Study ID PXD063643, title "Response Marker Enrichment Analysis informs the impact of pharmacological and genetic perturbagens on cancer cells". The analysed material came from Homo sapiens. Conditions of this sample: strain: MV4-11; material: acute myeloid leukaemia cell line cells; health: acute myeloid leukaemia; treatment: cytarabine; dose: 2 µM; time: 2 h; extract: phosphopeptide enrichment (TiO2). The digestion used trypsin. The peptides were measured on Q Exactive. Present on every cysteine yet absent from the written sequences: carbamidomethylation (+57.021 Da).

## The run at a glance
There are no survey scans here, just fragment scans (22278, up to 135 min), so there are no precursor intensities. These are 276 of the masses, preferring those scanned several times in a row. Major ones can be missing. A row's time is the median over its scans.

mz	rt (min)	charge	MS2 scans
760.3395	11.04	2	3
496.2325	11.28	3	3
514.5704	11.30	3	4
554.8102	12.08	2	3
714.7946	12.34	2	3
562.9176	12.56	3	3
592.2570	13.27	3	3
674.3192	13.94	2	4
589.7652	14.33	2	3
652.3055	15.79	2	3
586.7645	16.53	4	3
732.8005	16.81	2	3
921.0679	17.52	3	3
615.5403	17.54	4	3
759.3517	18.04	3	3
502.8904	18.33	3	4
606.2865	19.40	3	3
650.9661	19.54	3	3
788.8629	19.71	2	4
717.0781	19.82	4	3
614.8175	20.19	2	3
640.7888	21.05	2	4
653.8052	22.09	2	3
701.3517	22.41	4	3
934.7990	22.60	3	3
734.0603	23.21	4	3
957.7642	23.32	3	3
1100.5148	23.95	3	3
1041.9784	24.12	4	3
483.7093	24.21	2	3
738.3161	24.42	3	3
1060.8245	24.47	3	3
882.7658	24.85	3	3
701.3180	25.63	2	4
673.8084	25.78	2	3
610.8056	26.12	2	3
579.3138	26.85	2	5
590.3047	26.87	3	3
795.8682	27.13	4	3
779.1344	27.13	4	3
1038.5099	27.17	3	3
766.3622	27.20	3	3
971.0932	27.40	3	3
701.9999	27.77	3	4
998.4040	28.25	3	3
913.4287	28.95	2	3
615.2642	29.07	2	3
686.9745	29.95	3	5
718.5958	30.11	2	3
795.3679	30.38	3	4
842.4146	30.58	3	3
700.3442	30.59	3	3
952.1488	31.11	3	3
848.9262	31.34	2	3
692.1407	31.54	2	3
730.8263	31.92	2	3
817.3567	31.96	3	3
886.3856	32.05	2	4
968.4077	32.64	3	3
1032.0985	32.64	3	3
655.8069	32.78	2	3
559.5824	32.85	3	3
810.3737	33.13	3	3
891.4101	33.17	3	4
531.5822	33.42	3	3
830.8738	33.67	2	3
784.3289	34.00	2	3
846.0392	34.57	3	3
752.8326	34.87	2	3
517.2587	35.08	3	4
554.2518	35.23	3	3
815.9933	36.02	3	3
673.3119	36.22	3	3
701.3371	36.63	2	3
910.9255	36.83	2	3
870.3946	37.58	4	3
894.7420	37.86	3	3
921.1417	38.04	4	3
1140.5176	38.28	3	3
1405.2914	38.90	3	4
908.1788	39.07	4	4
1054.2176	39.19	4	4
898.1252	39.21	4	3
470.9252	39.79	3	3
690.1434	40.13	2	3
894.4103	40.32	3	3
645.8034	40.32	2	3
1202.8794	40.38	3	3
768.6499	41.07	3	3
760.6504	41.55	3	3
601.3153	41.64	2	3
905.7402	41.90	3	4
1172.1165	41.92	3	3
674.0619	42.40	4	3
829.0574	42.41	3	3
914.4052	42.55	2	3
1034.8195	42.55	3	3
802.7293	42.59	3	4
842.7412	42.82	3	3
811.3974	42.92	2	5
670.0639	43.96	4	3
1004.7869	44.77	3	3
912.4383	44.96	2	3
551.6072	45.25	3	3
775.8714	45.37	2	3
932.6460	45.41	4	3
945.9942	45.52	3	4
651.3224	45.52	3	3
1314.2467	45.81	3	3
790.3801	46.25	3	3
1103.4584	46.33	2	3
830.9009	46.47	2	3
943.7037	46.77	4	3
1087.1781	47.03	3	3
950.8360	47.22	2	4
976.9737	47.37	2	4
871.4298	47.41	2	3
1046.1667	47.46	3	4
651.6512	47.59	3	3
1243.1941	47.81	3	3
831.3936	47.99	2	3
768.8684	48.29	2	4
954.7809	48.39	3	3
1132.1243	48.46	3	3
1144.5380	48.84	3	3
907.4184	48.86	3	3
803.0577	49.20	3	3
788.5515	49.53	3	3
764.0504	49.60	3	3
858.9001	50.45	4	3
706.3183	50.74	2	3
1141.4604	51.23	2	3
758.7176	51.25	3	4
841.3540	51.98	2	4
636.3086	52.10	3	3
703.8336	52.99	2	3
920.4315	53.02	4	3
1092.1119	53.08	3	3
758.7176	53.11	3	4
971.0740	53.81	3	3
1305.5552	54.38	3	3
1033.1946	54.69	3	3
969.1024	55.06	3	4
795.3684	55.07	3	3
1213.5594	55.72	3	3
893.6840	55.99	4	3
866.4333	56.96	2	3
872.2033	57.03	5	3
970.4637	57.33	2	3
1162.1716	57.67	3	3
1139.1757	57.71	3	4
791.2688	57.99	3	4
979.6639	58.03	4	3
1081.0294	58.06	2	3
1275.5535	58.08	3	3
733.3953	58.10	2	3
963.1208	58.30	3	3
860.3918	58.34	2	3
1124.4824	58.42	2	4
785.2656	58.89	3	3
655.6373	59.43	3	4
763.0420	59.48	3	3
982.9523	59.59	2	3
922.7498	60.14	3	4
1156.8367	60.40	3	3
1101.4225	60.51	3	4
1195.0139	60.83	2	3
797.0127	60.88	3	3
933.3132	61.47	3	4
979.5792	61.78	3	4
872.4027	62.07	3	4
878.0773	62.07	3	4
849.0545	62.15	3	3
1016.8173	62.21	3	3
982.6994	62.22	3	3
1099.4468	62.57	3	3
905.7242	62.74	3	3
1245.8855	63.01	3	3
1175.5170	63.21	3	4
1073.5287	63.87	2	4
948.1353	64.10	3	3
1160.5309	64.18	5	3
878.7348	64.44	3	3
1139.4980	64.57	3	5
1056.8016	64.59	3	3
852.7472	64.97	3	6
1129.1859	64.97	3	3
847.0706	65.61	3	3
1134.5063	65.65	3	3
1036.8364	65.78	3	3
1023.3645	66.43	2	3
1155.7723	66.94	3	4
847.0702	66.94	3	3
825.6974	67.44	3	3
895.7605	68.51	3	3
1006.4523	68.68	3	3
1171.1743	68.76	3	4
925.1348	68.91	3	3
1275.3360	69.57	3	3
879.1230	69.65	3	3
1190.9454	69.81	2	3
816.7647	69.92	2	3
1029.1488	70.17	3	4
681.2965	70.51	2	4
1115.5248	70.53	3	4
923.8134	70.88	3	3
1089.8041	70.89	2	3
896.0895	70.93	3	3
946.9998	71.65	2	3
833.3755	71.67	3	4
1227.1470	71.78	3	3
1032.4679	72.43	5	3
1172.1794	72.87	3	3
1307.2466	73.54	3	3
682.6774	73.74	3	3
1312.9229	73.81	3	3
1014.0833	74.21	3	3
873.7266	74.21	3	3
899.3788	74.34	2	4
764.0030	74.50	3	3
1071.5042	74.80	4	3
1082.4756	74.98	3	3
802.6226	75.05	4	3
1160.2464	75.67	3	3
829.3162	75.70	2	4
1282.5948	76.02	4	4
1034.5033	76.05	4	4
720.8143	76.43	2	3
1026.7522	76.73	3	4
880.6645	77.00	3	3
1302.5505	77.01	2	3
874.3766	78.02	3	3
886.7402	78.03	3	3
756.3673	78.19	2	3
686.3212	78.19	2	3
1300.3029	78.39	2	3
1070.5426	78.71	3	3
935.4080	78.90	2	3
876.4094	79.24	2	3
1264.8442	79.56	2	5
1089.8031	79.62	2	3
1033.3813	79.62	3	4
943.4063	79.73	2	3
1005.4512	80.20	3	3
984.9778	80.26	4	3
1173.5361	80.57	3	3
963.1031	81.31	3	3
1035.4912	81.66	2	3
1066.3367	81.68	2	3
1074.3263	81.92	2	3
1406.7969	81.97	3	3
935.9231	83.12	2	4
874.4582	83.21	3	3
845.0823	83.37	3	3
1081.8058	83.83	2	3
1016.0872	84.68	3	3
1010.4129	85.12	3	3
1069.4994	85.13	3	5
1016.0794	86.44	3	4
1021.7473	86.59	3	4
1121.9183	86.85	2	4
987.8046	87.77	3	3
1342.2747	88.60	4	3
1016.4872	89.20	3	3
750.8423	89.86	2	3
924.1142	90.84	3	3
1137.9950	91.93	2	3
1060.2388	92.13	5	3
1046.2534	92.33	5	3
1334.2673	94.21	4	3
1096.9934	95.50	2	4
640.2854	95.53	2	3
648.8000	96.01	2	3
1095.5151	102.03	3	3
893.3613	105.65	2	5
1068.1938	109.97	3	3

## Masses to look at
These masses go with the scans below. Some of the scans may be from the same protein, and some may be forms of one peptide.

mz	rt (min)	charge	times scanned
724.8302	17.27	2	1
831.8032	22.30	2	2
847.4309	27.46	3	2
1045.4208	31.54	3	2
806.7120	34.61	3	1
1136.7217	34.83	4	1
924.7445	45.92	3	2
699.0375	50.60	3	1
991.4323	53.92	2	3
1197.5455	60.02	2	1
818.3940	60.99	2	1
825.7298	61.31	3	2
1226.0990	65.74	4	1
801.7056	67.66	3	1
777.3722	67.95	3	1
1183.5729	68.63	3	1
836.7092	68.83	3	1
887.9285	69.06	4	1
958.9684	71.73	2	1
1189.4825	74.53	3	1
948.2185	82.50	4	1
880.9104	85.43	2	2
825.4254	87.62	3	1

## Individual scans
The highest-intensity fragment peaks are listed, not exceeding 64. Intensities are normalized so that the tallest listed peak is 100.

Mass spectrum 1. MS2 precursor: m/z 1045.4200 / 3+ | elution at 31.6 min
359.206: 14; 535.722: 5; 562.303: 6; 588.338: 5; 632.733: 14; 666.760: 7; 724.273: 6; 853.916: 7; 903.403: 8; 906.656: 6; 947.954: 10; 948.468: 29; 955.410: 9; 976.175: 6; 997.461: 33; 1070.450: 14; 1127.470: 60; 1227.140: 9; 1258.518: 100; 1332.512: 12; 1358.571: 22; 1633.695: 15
Likeliest peptide: RTS(ph)PSDGAMANYESTEVMGDGESAHDSPR, 0.20 / RTSPSDGAMANYES(ph)TEVMGDGESAHDSPR, 0.15 / RTSPSDGAMANY(ph)ESTEVMGDGESAHDSPR, 0.10 / RTSPSDGAMANYEST(ph)EVMGDGESAHDSPR, 0.10
The site of the modification is ambiguous.
Source protein: Isoform 2 of GTPase-activating protein and VPS9 domain-containing protein 1 (GAPVD1, Q14C86-2) (or a close relative), if the peptide is right
Annotated peaks for the leading candidate: 1258.518 -> y12, 1127.470 -> y11, 359.206 -> y3, 1070.450 -> y10, 955.410 -> y9, 724.273 -> b6, 535.722 -> y10²⁺

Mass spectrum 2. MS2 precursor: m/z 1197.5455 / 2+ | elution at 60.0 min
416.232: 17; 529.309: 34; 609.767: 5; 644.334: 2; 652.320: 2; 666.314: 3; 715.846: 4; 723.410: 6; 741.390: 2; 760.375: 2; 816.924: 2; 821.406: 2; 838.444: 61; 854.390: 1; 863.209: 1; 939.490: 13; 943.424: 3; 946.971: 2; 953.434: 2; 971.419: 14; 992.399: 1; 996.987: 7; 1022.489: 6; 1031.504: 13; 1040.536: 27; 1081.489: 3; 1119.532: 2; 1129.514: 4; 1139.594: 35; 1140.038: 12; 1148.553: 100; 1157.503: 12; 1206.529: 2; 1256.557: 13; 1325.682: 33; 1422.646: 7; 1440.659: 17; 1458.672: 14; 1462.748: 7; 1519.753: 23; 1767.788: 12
Likeliest peptide: SFS(ph)TGSDLGHWVTTPPDIPGSR, 0.60 / S(ph)FSTGSDLGHWVTTPPDIPGSR, 0.25 / SFSTGS(ph)DLGHWVTTPPDIPGSR, 0.10
The site of the modification is ambiguous.
Source protein: Mitochondrial outer membrane protein SLC25A46 (SLC25A46, Q96AG3)
Annotated peaks for the leading candidate: 1148.553 -> parent-H3PO4²⁺, 838.444 -> y8, 1139.594 -> y11, 529.309 -> y5, 1325.682 -> y12, 1040.536 -> y10, 1519.753 -> y14, 416.232 -> y4, 1458.672 -> b14-H3PO4, 971.419 -> b10-H3PO4, 1256.557 -> b12-H3PO4, 939.490 -> y9, 1031.504 -> y20-H3PO4²⁺, 1157.503 -> b11-H3PO4, 1767.788 -> b17-H3PO4, 996.987 -> y19²⁺, 1462.748 -> y13, 741.390 -> y7, 816.924 -> y15²⁺, 821.406 -> y8-NH3, 644.334 -> y6, 760.375 -> y14²⁺

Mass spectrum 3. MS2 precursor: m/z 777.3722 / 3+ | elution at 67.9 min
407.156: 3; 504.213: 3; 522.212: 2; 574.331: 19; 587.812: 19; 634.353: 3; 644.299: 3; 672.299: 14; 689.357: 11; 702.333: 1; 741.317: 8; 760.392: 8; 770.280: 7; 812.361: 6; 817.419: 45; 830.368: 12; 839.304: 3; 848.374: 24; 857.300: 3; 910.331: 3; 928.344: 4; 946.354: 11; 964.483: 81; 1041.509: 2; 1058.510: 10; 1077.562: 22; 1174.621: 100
Likeliest peptide: EPES(ph)PPASAPIPLFGADTIGQR, 0.90
Source protein: Tetratricopeptide repeat protein 28 (TTC28, Q96AY4)
Annotated peaks: 1174.621 -> y11, 964.483 -> y9, 817.419 -> y8, 848.374 -> b9-H3PO4, 1077.562 -> y10, 574.331 -> y5, 587.812 -> y11²⁺, 946.354 -> b9, 689.357 -> y6, 1058.510 -> b11-H3PO4, 760.392 -> y7, 770.280 -> b7-H2O, 928.344 -> b9-H2O, 857.300 -> b8-H2O, 522.212 -> b5-H3PO4

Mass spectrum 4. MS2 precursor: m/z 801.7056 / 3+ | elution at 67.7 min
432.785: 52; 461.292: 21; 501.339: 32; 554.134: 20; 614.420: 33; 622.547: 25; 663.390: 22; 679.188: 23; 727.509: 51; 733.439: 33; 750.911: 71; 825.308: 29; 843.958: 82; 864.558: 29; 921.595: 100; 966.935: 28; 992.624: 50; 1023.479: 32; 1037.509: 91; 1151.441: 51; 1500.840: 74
Likeliest peptide: YPS(ph)CESVTDEYAGHLIQILK, 0.70 / Y(ph)PSCESVTDEYAGHLIQILK, 0.25
The site of the modification is ambiguous.
Source protein: A-kinase anchor protein 11 (AKAP11, Q9UKA4)
Annotated peaks for the leading candidate: 921.595 -> y8, 843.958 -> y15²⁺, 750.911 -> y13²⁺, 432.785 -> y7²⁺, 727.509 -> y6, 992.624 -> y9, 614.420 -> y5, 1023.479 -> b18-H3PO4²⁺, 501.339 -> y4, 864.558 -> y7, 966.935 -> b17-H3PO4²⁺, 461.292 -> y8²⁺, 554.134 -> internal PS(ph)CE

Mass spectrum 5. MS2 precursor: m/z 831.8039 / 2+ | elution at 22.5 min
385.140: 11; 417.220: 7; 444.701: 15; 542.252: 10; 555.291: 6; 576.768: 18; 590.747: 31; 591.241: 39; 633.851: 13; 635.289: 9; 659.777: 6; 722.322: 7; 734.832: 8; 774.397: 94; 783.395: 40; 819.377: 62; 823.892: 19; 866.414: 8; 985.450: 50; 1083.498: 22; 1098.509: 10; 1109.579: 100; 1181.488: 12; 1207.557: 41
Likeliest peptide: NSNS(ph)PPS(ph)PSSMNQR, 0.90 / NS(ph)NSPPS(ph)PSSMNQR, 0.05
The site of the modification is ambiguous.
Source protein: Interferon regulatory factor 2-binding protein 2 (IRF2BP2, Q7Z5L9)
Annotated peaks for the leading candidate: 819.377 -> y7, 985.450 -> y9-H3PO4, 590.747 -> y10²⁺, 444.701 -> y8-H3PO4²⁺, 385.140 -> b4-H3PO4, 635.289 -> y5, 417.220 -> y3, 722.322 -> y6

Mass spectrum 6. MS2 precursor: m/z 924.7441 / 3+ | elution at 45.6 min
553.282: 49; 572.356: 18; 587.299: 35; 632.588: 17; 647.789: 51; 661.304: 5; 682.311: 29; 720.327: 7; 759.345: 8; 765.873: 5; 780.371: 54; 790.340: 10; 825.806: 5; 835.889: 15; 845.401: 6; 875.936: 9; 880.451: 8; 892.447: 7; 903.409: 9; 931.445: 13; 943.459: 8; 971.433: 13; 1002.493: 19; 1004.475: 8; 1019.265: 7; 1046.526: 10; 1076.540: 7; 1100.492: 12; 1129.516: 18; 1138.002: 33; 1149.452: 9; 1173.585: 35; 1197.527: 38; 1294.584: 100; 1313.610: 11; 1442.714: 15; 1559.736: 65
Likeliest peptide: TSVLGGGEDGIEPVS(ph)PPEGMTEPGHSR, 0.90
Source protein: Nuclear receptor corepressor 2 (NCOR2, Q9Y618)
Annotated peaks: 1294.584 -> y12, 1559.736 -> y15-H3PO4, 780.371 -> y15-H3PO4²⁺, 647.789 -> y12²⁺, 553.282 -> y5, 1197.527 -> y11, 682.311 -> y13-H3PO4²⁺, 971.433 -> y9

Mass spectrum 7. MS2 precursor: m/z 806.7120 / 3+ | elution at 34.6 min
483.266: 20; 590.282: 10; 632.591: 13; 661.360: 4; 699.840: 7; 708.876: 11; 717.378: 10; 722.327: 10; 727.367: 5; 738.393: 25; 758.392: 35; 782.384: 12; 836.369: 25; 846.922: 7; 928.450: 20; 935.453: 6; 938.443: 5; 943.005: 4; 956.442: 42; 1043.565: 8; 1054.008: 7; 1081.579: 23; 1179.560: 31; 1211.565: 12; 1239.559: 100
Likeliest peptide: RASPAPSDSSPGEPFVGGPVSS(ph)PR, 0.70 / RASPAPSDSSPGEPFVGGPVS(ph)SPR, 0.20
The site of the modification is ambiguous.
Source protein: PH domain leucine-rich repeat-containing protein phosphatase 1 (PHLPP1, O60346)
Annotated peaks for the leading candidate: 1239.559 -> b13, 956.442 -> b10, 1179.560 -> y11, 738.393 -> y8-H3PO4, 836.369 -> y8, 1081.579 -> y11-H3PO4, 483.266 -> b5, 928.450 -> a10, 782.384 -> b8, 1211.565 -> a13, 590.282 -> y11²⁺, 722.327 -> y6, 935.453 -> y9, 938.443 -> b10-H2O

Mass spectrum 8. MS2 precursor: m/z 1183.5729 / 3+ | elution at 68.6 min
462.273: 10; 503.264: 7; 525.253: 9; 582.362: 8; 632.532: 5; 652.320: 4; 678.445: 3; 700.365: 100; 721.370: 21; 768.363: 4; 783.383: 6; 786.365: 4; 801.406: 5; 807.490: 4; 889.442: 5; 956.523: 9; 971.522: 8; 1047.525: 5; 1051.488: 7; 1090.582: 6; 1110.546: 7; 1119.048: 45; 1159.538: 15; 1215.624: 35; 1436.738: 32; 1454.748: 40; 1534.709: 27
Likeliest peptide: GAMPPAPVPAGTPAPPGPATMM(ox)PDGT(ph)LGLTPPTTER picked at isotope +1, 0.30 / GAMPPAPVPAGTPAPPGPATMM(ox)PDGTLGLT(ph)PPTTER picked at isotope +1, 0.20
The site of the modification is ambiguous.
Source protein: Non-POU domain-containing octamer-binding protein (NONO, Q15233), if the peptide is right
Annotated peaks for the leading candidate: 700.365 -> y6, 1215.624 -> b14, 1436.738 -> y14-H3PO4, 1534.709 -> y14, 721.370 -> b8, 462.273 -> internal PPAPV, 525.253 -> b6, 971.522 -> y9, 801.406 -> y7, 1047.525 -> b12

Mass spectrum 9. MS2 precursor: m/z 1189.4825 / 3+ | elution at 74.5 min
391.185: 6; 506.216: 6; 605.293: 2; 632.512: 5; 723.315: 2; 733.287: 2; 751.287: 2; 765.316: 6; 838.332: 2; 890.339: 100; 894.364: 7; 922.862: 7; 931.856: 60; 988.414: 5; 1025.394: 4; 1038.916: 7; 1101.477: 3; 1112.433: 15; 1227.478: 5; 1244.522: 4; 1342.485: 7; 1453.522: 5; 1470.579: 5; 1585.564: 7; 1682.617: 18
Likeliest peptide: YFDEEFTAQM(ox)ITIT(ph)PPDQDDSMECVDSER picked at isotope +1, 0.85
Source protein: RAC-alpha serine/threonine-protein kinase (AKT1, P31749)
Annotated peaks: 890.339 -> y15²⁺, 931.856 -> y16-H3PO4²⁺, 1682.617 -> y14, 1112.433 -> y9, 1342.485 -> y11, 1585.564 -> y13, 1038.916 -> y18-H3PO4²⁺, 894.364 -> y7, 765.316 -> y6, 506.216 -> y4, 1453.522 -> y12-NH3, 988.414 -> y17-H3PO4²⁺, 1227.478 -> y10, 1025.394 -> y8, 605.293 -> y5

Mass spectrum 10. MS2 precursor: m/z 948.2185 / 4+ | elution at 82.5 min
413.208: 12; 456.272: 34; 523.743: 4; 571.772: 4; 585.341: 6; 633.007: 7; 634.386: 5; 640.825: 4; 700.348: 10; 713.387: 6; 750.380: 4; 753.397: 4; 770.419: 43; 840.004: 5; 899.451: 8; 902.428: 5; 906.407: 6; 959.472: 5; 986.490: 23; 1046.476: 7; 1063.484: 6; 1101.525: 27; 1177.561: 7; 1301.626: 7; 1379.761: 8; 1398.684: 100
Likeliest peptide: RPSS(ph)VGELASLGQELQAITTATTPSLDSEGQEPALR, 0.40 / RPS(ph)SVGELASLGQELQAITTATTPSLDSEGQEPALR, 0.40
The site of the modification is ambiguous.
Source protein: WD repeat-containing protein 62 (WDR62, O43379)
Annotated peaks for the leading candidate: 1398.684 -> y13, 770.419 -> y7, 1101.525 -> y10, 986.490 -> y9, 899.451 -> y8, 1046.476 -> b10-H2O, 1301.626 -> y12, 1177.561 -> b11, 585.341 -> y5, 906.407 -> b8, 713.387 -> y6, 902.428 -> b17²⁺, 750.380 -> y14²⁺, 753.397 -> y7-NH3, 523.743 -> b10-H2O²⁺

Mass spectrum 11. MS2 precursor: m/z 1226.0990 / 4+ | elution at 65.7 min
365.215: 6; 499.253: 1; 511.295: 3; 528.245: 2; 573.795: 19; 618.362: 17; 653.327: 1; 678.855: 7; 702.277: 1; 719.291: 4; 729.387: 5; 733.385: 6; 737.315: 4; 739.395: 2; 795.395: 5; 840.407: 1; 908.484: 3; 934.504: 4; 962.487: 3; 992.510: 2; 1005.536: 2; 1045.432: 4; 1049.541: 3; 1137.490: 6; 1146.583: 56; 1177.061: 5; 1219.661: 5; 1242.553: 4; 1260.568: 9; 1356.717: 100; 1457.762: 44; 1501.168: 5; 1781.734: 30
Likeliest peptide: not identified

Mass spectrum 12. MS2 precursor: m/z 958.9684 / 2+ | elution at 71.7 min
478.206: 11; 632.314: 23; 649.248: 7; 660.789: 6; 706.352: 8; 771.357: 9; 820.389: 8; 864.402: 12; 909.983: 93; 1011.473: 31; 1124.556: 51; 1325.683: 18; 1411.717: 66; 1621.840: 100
Likeliest peptide: KS(ph)PLSSILFSALDSDTR, 0.90
Source protein: KAT8 regulatory NSL complex subunit 1 (KANSL1, Q7Z3B3)
Annotated peaks: 1621.840 -> y15, 909.983 -> parent-H3PO4²⁺, 1411.717 -> y13, 1124.556 -> y10, 1011.473 -> y9, 864.402 -> y8, 706.352 -> y13²⁺

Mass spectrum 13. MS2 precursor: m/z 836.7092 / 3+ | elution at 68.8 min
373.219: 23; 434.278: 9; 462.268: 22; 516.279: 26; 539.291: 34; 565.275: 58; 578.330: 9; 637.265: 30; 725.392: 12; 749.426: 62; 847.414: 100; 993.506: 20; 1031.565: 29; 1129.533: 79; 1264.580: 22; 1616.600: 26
Likeliest peptide: CQPGGGPPS(ph)PPPGIPGQPLPS(ph)PTR, 0.60
Source protein: Semaphorin-4C (SEMA4C, Q9C0C4), if the peptide is right
Annotated peaks: 847.414 -> y7, 1129.533 -> y10, 749.426 -> y7-H3PO4, 565.275 -> y10²⁺, 539.291 -> y5-H3PO4, 637.265 -> y5, 1031.565 -> y10-H3PO4, 516.279 -> y10-H3PO4²⁺, 373.219 -> y3, 462.268 -> internal PPPGI

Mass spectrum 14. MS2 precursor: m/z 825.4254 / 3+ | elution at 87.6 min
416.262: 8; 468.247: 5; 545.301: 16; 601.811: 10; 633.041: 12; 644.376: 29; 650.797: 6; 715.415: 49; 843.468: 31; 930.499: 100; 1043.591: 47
Likeliest peptide: VLGS(ph)EPAPVSAETLLSQAVEQLR, 0.40 / VLGSEPAPVS(ph)AETLLSQAVEQLR, 0.30 / VLGSEPAPVSAET(ph)LLSQAVEQLR, 0.20
The site of the modification is ambiguous.
Source protein: Pleckstrin homology domain-containing family O member 2 (PLEKHO2, Q8TD55)
Annotated peaks for the leading candidate: 930.499 -> y8, 715.415 -> y6, 1043.591 -> y9, 843.468 -> y7, 644.376 -> y5, 545.301 -> y4, 416.262 -> y3, 468.247 -> b5-H3PO4

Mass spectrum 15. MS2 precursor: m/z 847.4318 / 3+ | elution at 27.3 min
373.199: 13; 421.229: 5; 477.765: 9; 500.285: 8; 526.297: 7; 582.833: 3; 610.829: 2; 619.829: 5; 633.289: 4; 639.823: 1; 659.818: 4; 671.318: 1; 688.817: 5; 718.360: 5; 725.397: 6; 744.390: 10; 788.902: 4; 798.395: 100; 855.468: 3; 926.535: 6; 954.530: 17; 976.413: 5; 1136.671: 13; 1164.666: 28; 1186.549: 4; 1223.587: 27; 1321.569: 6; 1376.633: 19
Likeliest peptide: RPGHPAQPLPLPQTASS(ph)PQPQQK, 0.65 / RPGHPAQPLPLPQTAS(ph)SPQPQQK, 0.15 / RPGHPAQPLPLPQT(ph)ASSPQPQQK, 0.10
The site of the modification is ambiguous.
Source protein: PH domain leucine-rich repeat-containing protein phosphatase 1 (PHLPP1, O60346)
Annotated peaks for the leading candidate: 1164.666 -> b11, 1376.633 -> y12, 954.530 -> b9, 1136.671 -> a11, 744.390 -> b7, 477.765 -> b9²⁺, 500.285 -> y4, 526.297 -> b10²⁺, 926.535 -> a9, 725.397 -> y6, 421.229 -> b8²⁺, 688.817 -> y12²⁺, 582.833 -> b11²⁺, 639.823 -> y12-H3PO4²⁺

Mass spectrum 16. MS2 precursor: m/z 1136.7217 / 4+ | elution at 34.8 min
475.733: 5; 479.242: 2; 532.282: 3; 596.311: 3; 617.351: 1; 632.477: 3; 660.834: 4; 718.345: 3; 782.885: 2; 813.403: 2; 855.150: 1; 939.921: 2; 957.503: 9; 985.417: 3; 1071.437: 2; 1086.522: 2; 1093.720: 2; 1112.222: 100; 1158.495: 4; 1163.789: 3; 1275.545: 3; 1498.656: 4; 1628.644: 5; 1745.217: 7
Likeliest peptide: LLRDDEAHLQEDQGEEECFHDCSAS(ph)FEEEPGADKVENK picked at isotope +1, 0.45 / LLRDDEAHLQEDQGEEECFHDCS(ph)ASFEEEPGADKVENK picked at isotope +1, 0.45
The site of the modification is ambiguous.
Source protein: Tetratricopeptide repeat protein 1 (TTC1, Q99614)
Annotated peaks for the leading candidate: 957.503 -> y9, 475.733 -> b8²⁺, 660.834 -> b11²⁺, 1275.545 -> b21-NH3²⁺, 596.311 -> b10²⁺, 718.345 -> b12²⁺, 532.282 -> b9²⁺, 813.403 -> b7, 1086.522 -> y10, 939.921 -> b16²⁺, 617.351 -> y5

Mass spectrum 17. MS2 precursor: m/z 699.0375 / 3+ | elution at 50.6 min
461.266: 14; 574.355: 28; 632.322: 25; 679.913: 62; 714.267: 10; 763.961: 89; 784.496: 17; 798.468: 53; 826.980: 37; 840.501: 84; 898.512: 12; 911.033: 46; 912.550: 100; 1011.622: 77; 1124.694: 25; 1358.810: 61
Likeliest peptide: SAAATS(ph)PAPHLVAGPLLGTVGK, 0.85
Source protein: Protein capicua homolog (CIC, Q96RK0)
Annotated peaks: 912.550 -> y10, 763.961 -> y16²⁺, 1011.622 -> y11, 679.913 -> y14²⁺, 1358.810 -> y14, 798.468 -> y17-H3PO4²⁺, 574.355 -> y6, 1124.694 -> y12, 784.496 -> y8, 461.266 -> y5

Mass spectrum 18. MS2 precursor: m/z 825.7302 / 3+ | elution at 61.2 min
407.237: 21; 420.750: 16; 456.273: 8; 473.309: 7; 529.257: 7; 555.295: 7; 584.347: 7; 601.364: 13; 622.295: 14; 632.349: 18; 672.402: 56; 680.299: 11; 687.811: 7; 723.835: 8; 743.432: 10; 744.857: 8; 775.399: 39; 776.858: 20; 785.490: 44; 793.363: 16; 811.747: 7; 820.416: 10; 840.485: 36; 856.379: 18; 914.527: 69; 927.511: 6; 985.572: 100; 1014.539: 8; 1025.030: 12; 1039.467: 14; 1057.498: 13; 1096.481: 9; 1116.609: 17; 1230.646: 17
Likeliest peptide: VHGLPTTS(ph)PSGMNMAELAQQVVK, 0.65 / VHGLPTT(ph)SPSGMNMAELAQQVVK, 0.10 / VHGLPT(ph)TSPSGMNMAELAQQVVK, 0.10
The site of the modification is ambiguous.
Source protein: Transcription factor EB (TFEB, P19484)
Annotated peaks for the leading candidate: 985.572 -> y9, 914.527 -> y8, 672.402 -> y6, 785.490 -> y7, 775.399 -> b8-H3PO4, 407.237 -> b4, 1230.646 -> y11, 1116.609 -> y10, 1039.467 -> b10-H2O, 601.364 -> y5, 680.299 -> b13²⁺, 1096.481 -> b11-H2O, 456.273 -> y4-NH3, 744.857 -> y14-NH3²⁺, 473.309 -> y4, 584.347 -> y5-NH3

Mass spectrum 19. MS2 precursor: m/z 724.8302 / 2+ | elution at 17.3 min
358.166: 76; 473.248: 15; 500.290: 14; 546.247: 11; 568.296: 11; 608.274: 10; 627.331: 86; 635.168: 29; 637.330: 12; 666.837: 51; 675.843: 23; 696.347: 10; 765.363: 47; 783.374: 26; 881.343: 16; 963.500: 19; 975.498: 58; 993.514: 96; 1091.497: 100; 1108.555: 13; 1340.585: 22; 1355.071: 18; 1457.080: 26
Likeliest peptide: GGKDPLSS(ph)PGGPGSR, 0.80 / GGKDPLS(ph)SPGGPGSR, 0.10
The site of the modification is ambiguous.
Source protein: Echinoderm microtubule-associated protein-like 3 (EML3, Q32P44)
Annotated peaks for the leading candidate: 1091.497 -> y11, 993.514 -> y11-H3PO4, 627.331 -> y7, 358.166 -> b4, 783.374 -> y9-H3PO4, 675.843 -> parent-H3PO4²⁺, 881.343 -> y9, 473.248 -> y5, 1108.555 -> y12-H3PO4, 637.330 -> b7-H2O, 546.247 -> y11²⁺, 696.347 -> y8-H3PO4

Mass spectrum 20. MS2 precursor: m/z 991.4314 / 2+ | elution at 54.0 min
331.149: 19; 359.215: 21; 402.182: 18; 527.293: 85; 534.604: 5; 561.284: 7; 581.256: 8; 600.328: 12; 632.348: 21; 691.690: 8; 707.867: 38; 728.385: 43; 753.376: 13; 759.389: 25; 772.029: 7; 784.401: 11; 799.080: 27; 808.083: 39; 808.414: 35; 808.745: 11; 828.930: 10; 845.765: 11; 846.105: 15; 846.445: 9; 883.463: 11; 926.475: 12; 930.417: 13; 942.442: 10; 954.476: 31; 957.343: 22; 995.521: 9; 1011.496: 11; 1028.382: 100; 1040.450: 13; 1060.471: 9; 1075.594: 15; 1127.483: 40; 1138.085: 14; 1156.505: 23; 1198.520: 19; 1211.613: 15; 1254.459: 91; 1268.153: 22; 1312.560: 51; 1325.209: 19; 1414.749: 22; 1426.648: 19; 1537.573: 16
Likeliest peptide: RGSTS(ph)GAMEAPEPGEALEL, 0.25 / RGS(ph)TSGAMEAPEPGEALEL, 0.20 / RGST(ph)SGAMEAPEPGEALEL, 0.15
The site of the modification is ambiguous.
Source protein: INO80 complex subunit B (INO80B, Q9C086), if the peptide is right
Annotated peaks for the leading candidate: 1028.382 -> b10, 1254.459 -> b12, 728.385 -> y7, 954.476 -> y9, 1156.505 -> b12-H3PO4, 957.343 -> b9, 1537.573 -> b15, 930.417 -> b10-H3PO4, 942.442 -> parent-H3PO4²⁺, 581.256 -> internal PEPGEA

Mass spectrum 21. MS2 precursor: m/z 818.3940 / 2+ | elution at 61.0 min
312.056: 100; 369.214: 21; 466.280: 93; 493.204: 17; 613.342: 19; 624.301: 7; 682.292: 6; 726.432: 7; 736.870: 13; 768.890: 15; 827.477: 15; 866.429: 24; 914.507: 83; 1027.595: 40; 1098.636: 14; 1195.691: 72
Likeliest peptide: EGSS(ph)PALSTLFPPPR, 0.80 / EGS(ph)SPALSTLFPPPR, 0.20
The site of the modification is ambiguous.
Source protein: Solute carrier family 12 member 9 (SLC12A9, Q9BXP2)
Annotated peaks for the leading candidate: 466.280 -> y4, 914.507 -> y8, 1195.691 -> y11, 1027.595 -> y9, 369.214 -> internal PALS, 613.342 -> y5, 827.477 -> y7, 1098.636 -> y10, 624.301 -> b7-H3PO4, 726.432 -> y6

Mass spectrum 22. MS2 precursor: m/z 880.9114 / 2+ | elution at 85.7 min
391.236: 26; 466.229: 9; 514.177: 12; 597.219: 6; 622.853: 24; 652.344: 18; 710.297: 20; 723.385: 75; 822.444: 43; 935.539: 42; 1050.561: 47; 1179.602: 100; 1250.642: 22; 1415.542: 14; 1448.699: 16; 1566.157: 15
Likeliest peptide: ITS(ph)EAEDLVANFFPK, 0.80 / IT(ph)SEAEDLVANFFPK, 0.15
The site of the modification is ambiguous.
Source protein: Proteasome activator complex subunit 3 (PSME3, P61289)
Annotated peaks for the leading candidate: 1179.602 -> y10, 723.385 -> y6, 1050.561 -> y9, 822.444 -> y7, 935.539 -> y8, 391.236 -> y3, 1250.642 -> y11, 652.344 -> y5, 1448.699 -> y13-H3PO4

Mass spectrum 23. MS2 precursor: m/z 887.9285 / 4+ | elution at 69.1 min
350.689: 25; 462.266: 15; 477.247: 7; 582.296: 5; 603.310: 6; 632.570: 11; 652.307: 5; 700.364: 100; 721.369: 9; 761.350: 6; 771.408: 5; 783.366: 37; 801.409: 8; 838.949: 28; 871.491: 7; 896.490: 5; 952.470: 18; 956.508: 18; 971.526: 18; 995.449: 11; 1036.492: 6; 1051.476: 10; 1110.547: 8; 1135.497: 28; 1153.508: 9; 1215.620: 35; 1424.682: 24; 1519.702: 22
Likeliest peptide: GAMPPAPVPAGTPAPPGPATMM(ox)PDGT(ph)LGLTPPTTER picked at isotope +1, 0.35 / GAMPPAPVPAGTPAPPGPAT(ph)M(ox)MPDGTLGLTPPTTER picked at isotope +1, 0.10 / GAMPPAPVPAGTPAPPGPAT(ph)MM(ox)PDGTLGLTPPTTER picked at isotope +1, 0.10
The site of the modification is ambiguous.
Source protein: Non-POU domain-containing octamer-binding protein (NONO, Q15233), if the peptide is right
Annotated peaks for the leading candidate: 700.364 -> y6, 1215.620 -> b14, 350.689 -> y6²⁺, 971.526 -> y9, 721.369 -> b8, 801.409 -> y7, 603.310 -> y5, 896.490 -> y8-H2O

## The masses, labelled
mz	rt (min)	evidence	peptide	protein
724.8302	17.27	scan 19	GGKDPLSS(ph)PGGPGSR (site uncertain)	EML3
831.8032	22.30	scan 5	NSNS(ph)PPS(ph)PSSMNQR (site uncertain)	IRF2BP2
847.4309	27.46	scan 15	RPGHPAQPLPLPQTASS(ph)PQPQQK (site uncertain)	PHLPP1
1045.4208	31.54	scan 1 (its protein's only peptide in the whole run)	RTS(ph)PSDGAMANYESTEVMGDGESAHDSPR (only a guess)	GAPVD1 (or a close relative), if the peptide is right (rests on one peptide)
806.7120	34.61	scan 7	RASPAPSDSSPGEPFVGGPVSS(ph)PR (site uncertain)	PHLPP1
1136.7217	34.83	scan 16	LLRDDEAHLQEDQGEEECFHDCSAS(ph)FEEEPGADKVENK picked at isotope +1 (site uncertain)	TTC1
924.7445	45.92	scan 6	TSVLGGGEDGIEPVS(ph)PPEGMTEPGHSR	NCOR2
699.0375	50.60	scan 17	SAAATS(ph)PAPHLVAGPLLGTVGK	CIC
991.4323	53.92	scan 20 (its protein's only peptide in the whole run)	RGSTS(ph)GAMEAPEPGEALEL (only a guess)	INO80B, if the peptide is right (rests on one peptide)
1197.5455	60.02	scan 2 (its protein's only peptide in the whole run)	SFS(ph)TGSDLGHWVTTPPDIPGSR (site uncertain)	SLC25A46 (rests on one peptide)
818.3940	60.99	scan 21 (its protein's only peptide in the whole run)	EGSS(ph)PALSTLFPPPR (site uncertain)	SLC12A9 (rests on one peptide)
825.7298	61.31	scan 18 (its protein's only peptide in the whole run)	VHGLPTTS(ph)PSGMNMAELAQQVVK (site uncertain)	TFEB (rests on one peptide)
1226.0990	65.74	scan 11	unknown	-
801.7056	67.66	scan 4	YPS(ph)CESVTDEYAGHLIQILK (site uncertain)	AKAP11
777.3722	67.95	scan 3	EPES(ph)PPASAPIPLFGADTIGQR	TTC28
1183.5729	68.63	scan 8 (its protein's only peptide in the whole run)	GAMPPAPVPAGTPAPPGPATMM(ox)PDGT(ph)LGLTPPTTER picked at isotope +1 (only a guess)	NONO, if the peptide is right (rests on one peptide)
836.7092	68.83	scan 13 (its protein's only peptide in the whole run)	CQPGGGPPS(ph)PPPGIPGQPLPS(ph)PTR (uncertain)	SEMA4C, if the peptide is right (rests on one peptide)
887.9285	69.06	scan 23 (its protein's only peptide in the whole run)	GAMPPAPVPAGTPAPPGPATMM(ox)PDGT(ph)LGLTPPTTER picked at isotope +1 (only a guess)	NONO, if the peptide is right (rests on one peptide)
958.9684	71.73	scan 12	KS(ph)PLSSILFSALDSDTR	KANSL1
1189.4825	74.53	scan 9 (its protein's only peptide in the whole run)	YFDEEFTAQM(ox)ITIT(ph)PPDQDDSMECVDSER picked at isotope +1	AKT1 (rests on one peptide)
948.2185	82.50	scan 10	RPSS(ph)VGELASLGQELQAITTATTPSLDSEGQEPALR (site uncertain)	WDR62
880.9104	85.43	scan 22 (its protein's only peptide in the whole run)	ITS(ph)EAEDLVANFFPK (site uncertain)	PSME3 (rests on one peptide)
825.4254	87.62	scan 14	VLGS(ph)EPAPVSAETLLSQAVEQLR (site uncertain)	PLEKHO2

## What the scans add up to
- Scans 7 and 15: 2 peptides of PH domain leucine-rich repeat-containing protein phosphatase 1 (PHLPP1, O60346). These scans cover residues 315-338 and 396-418 of its 1717 residues.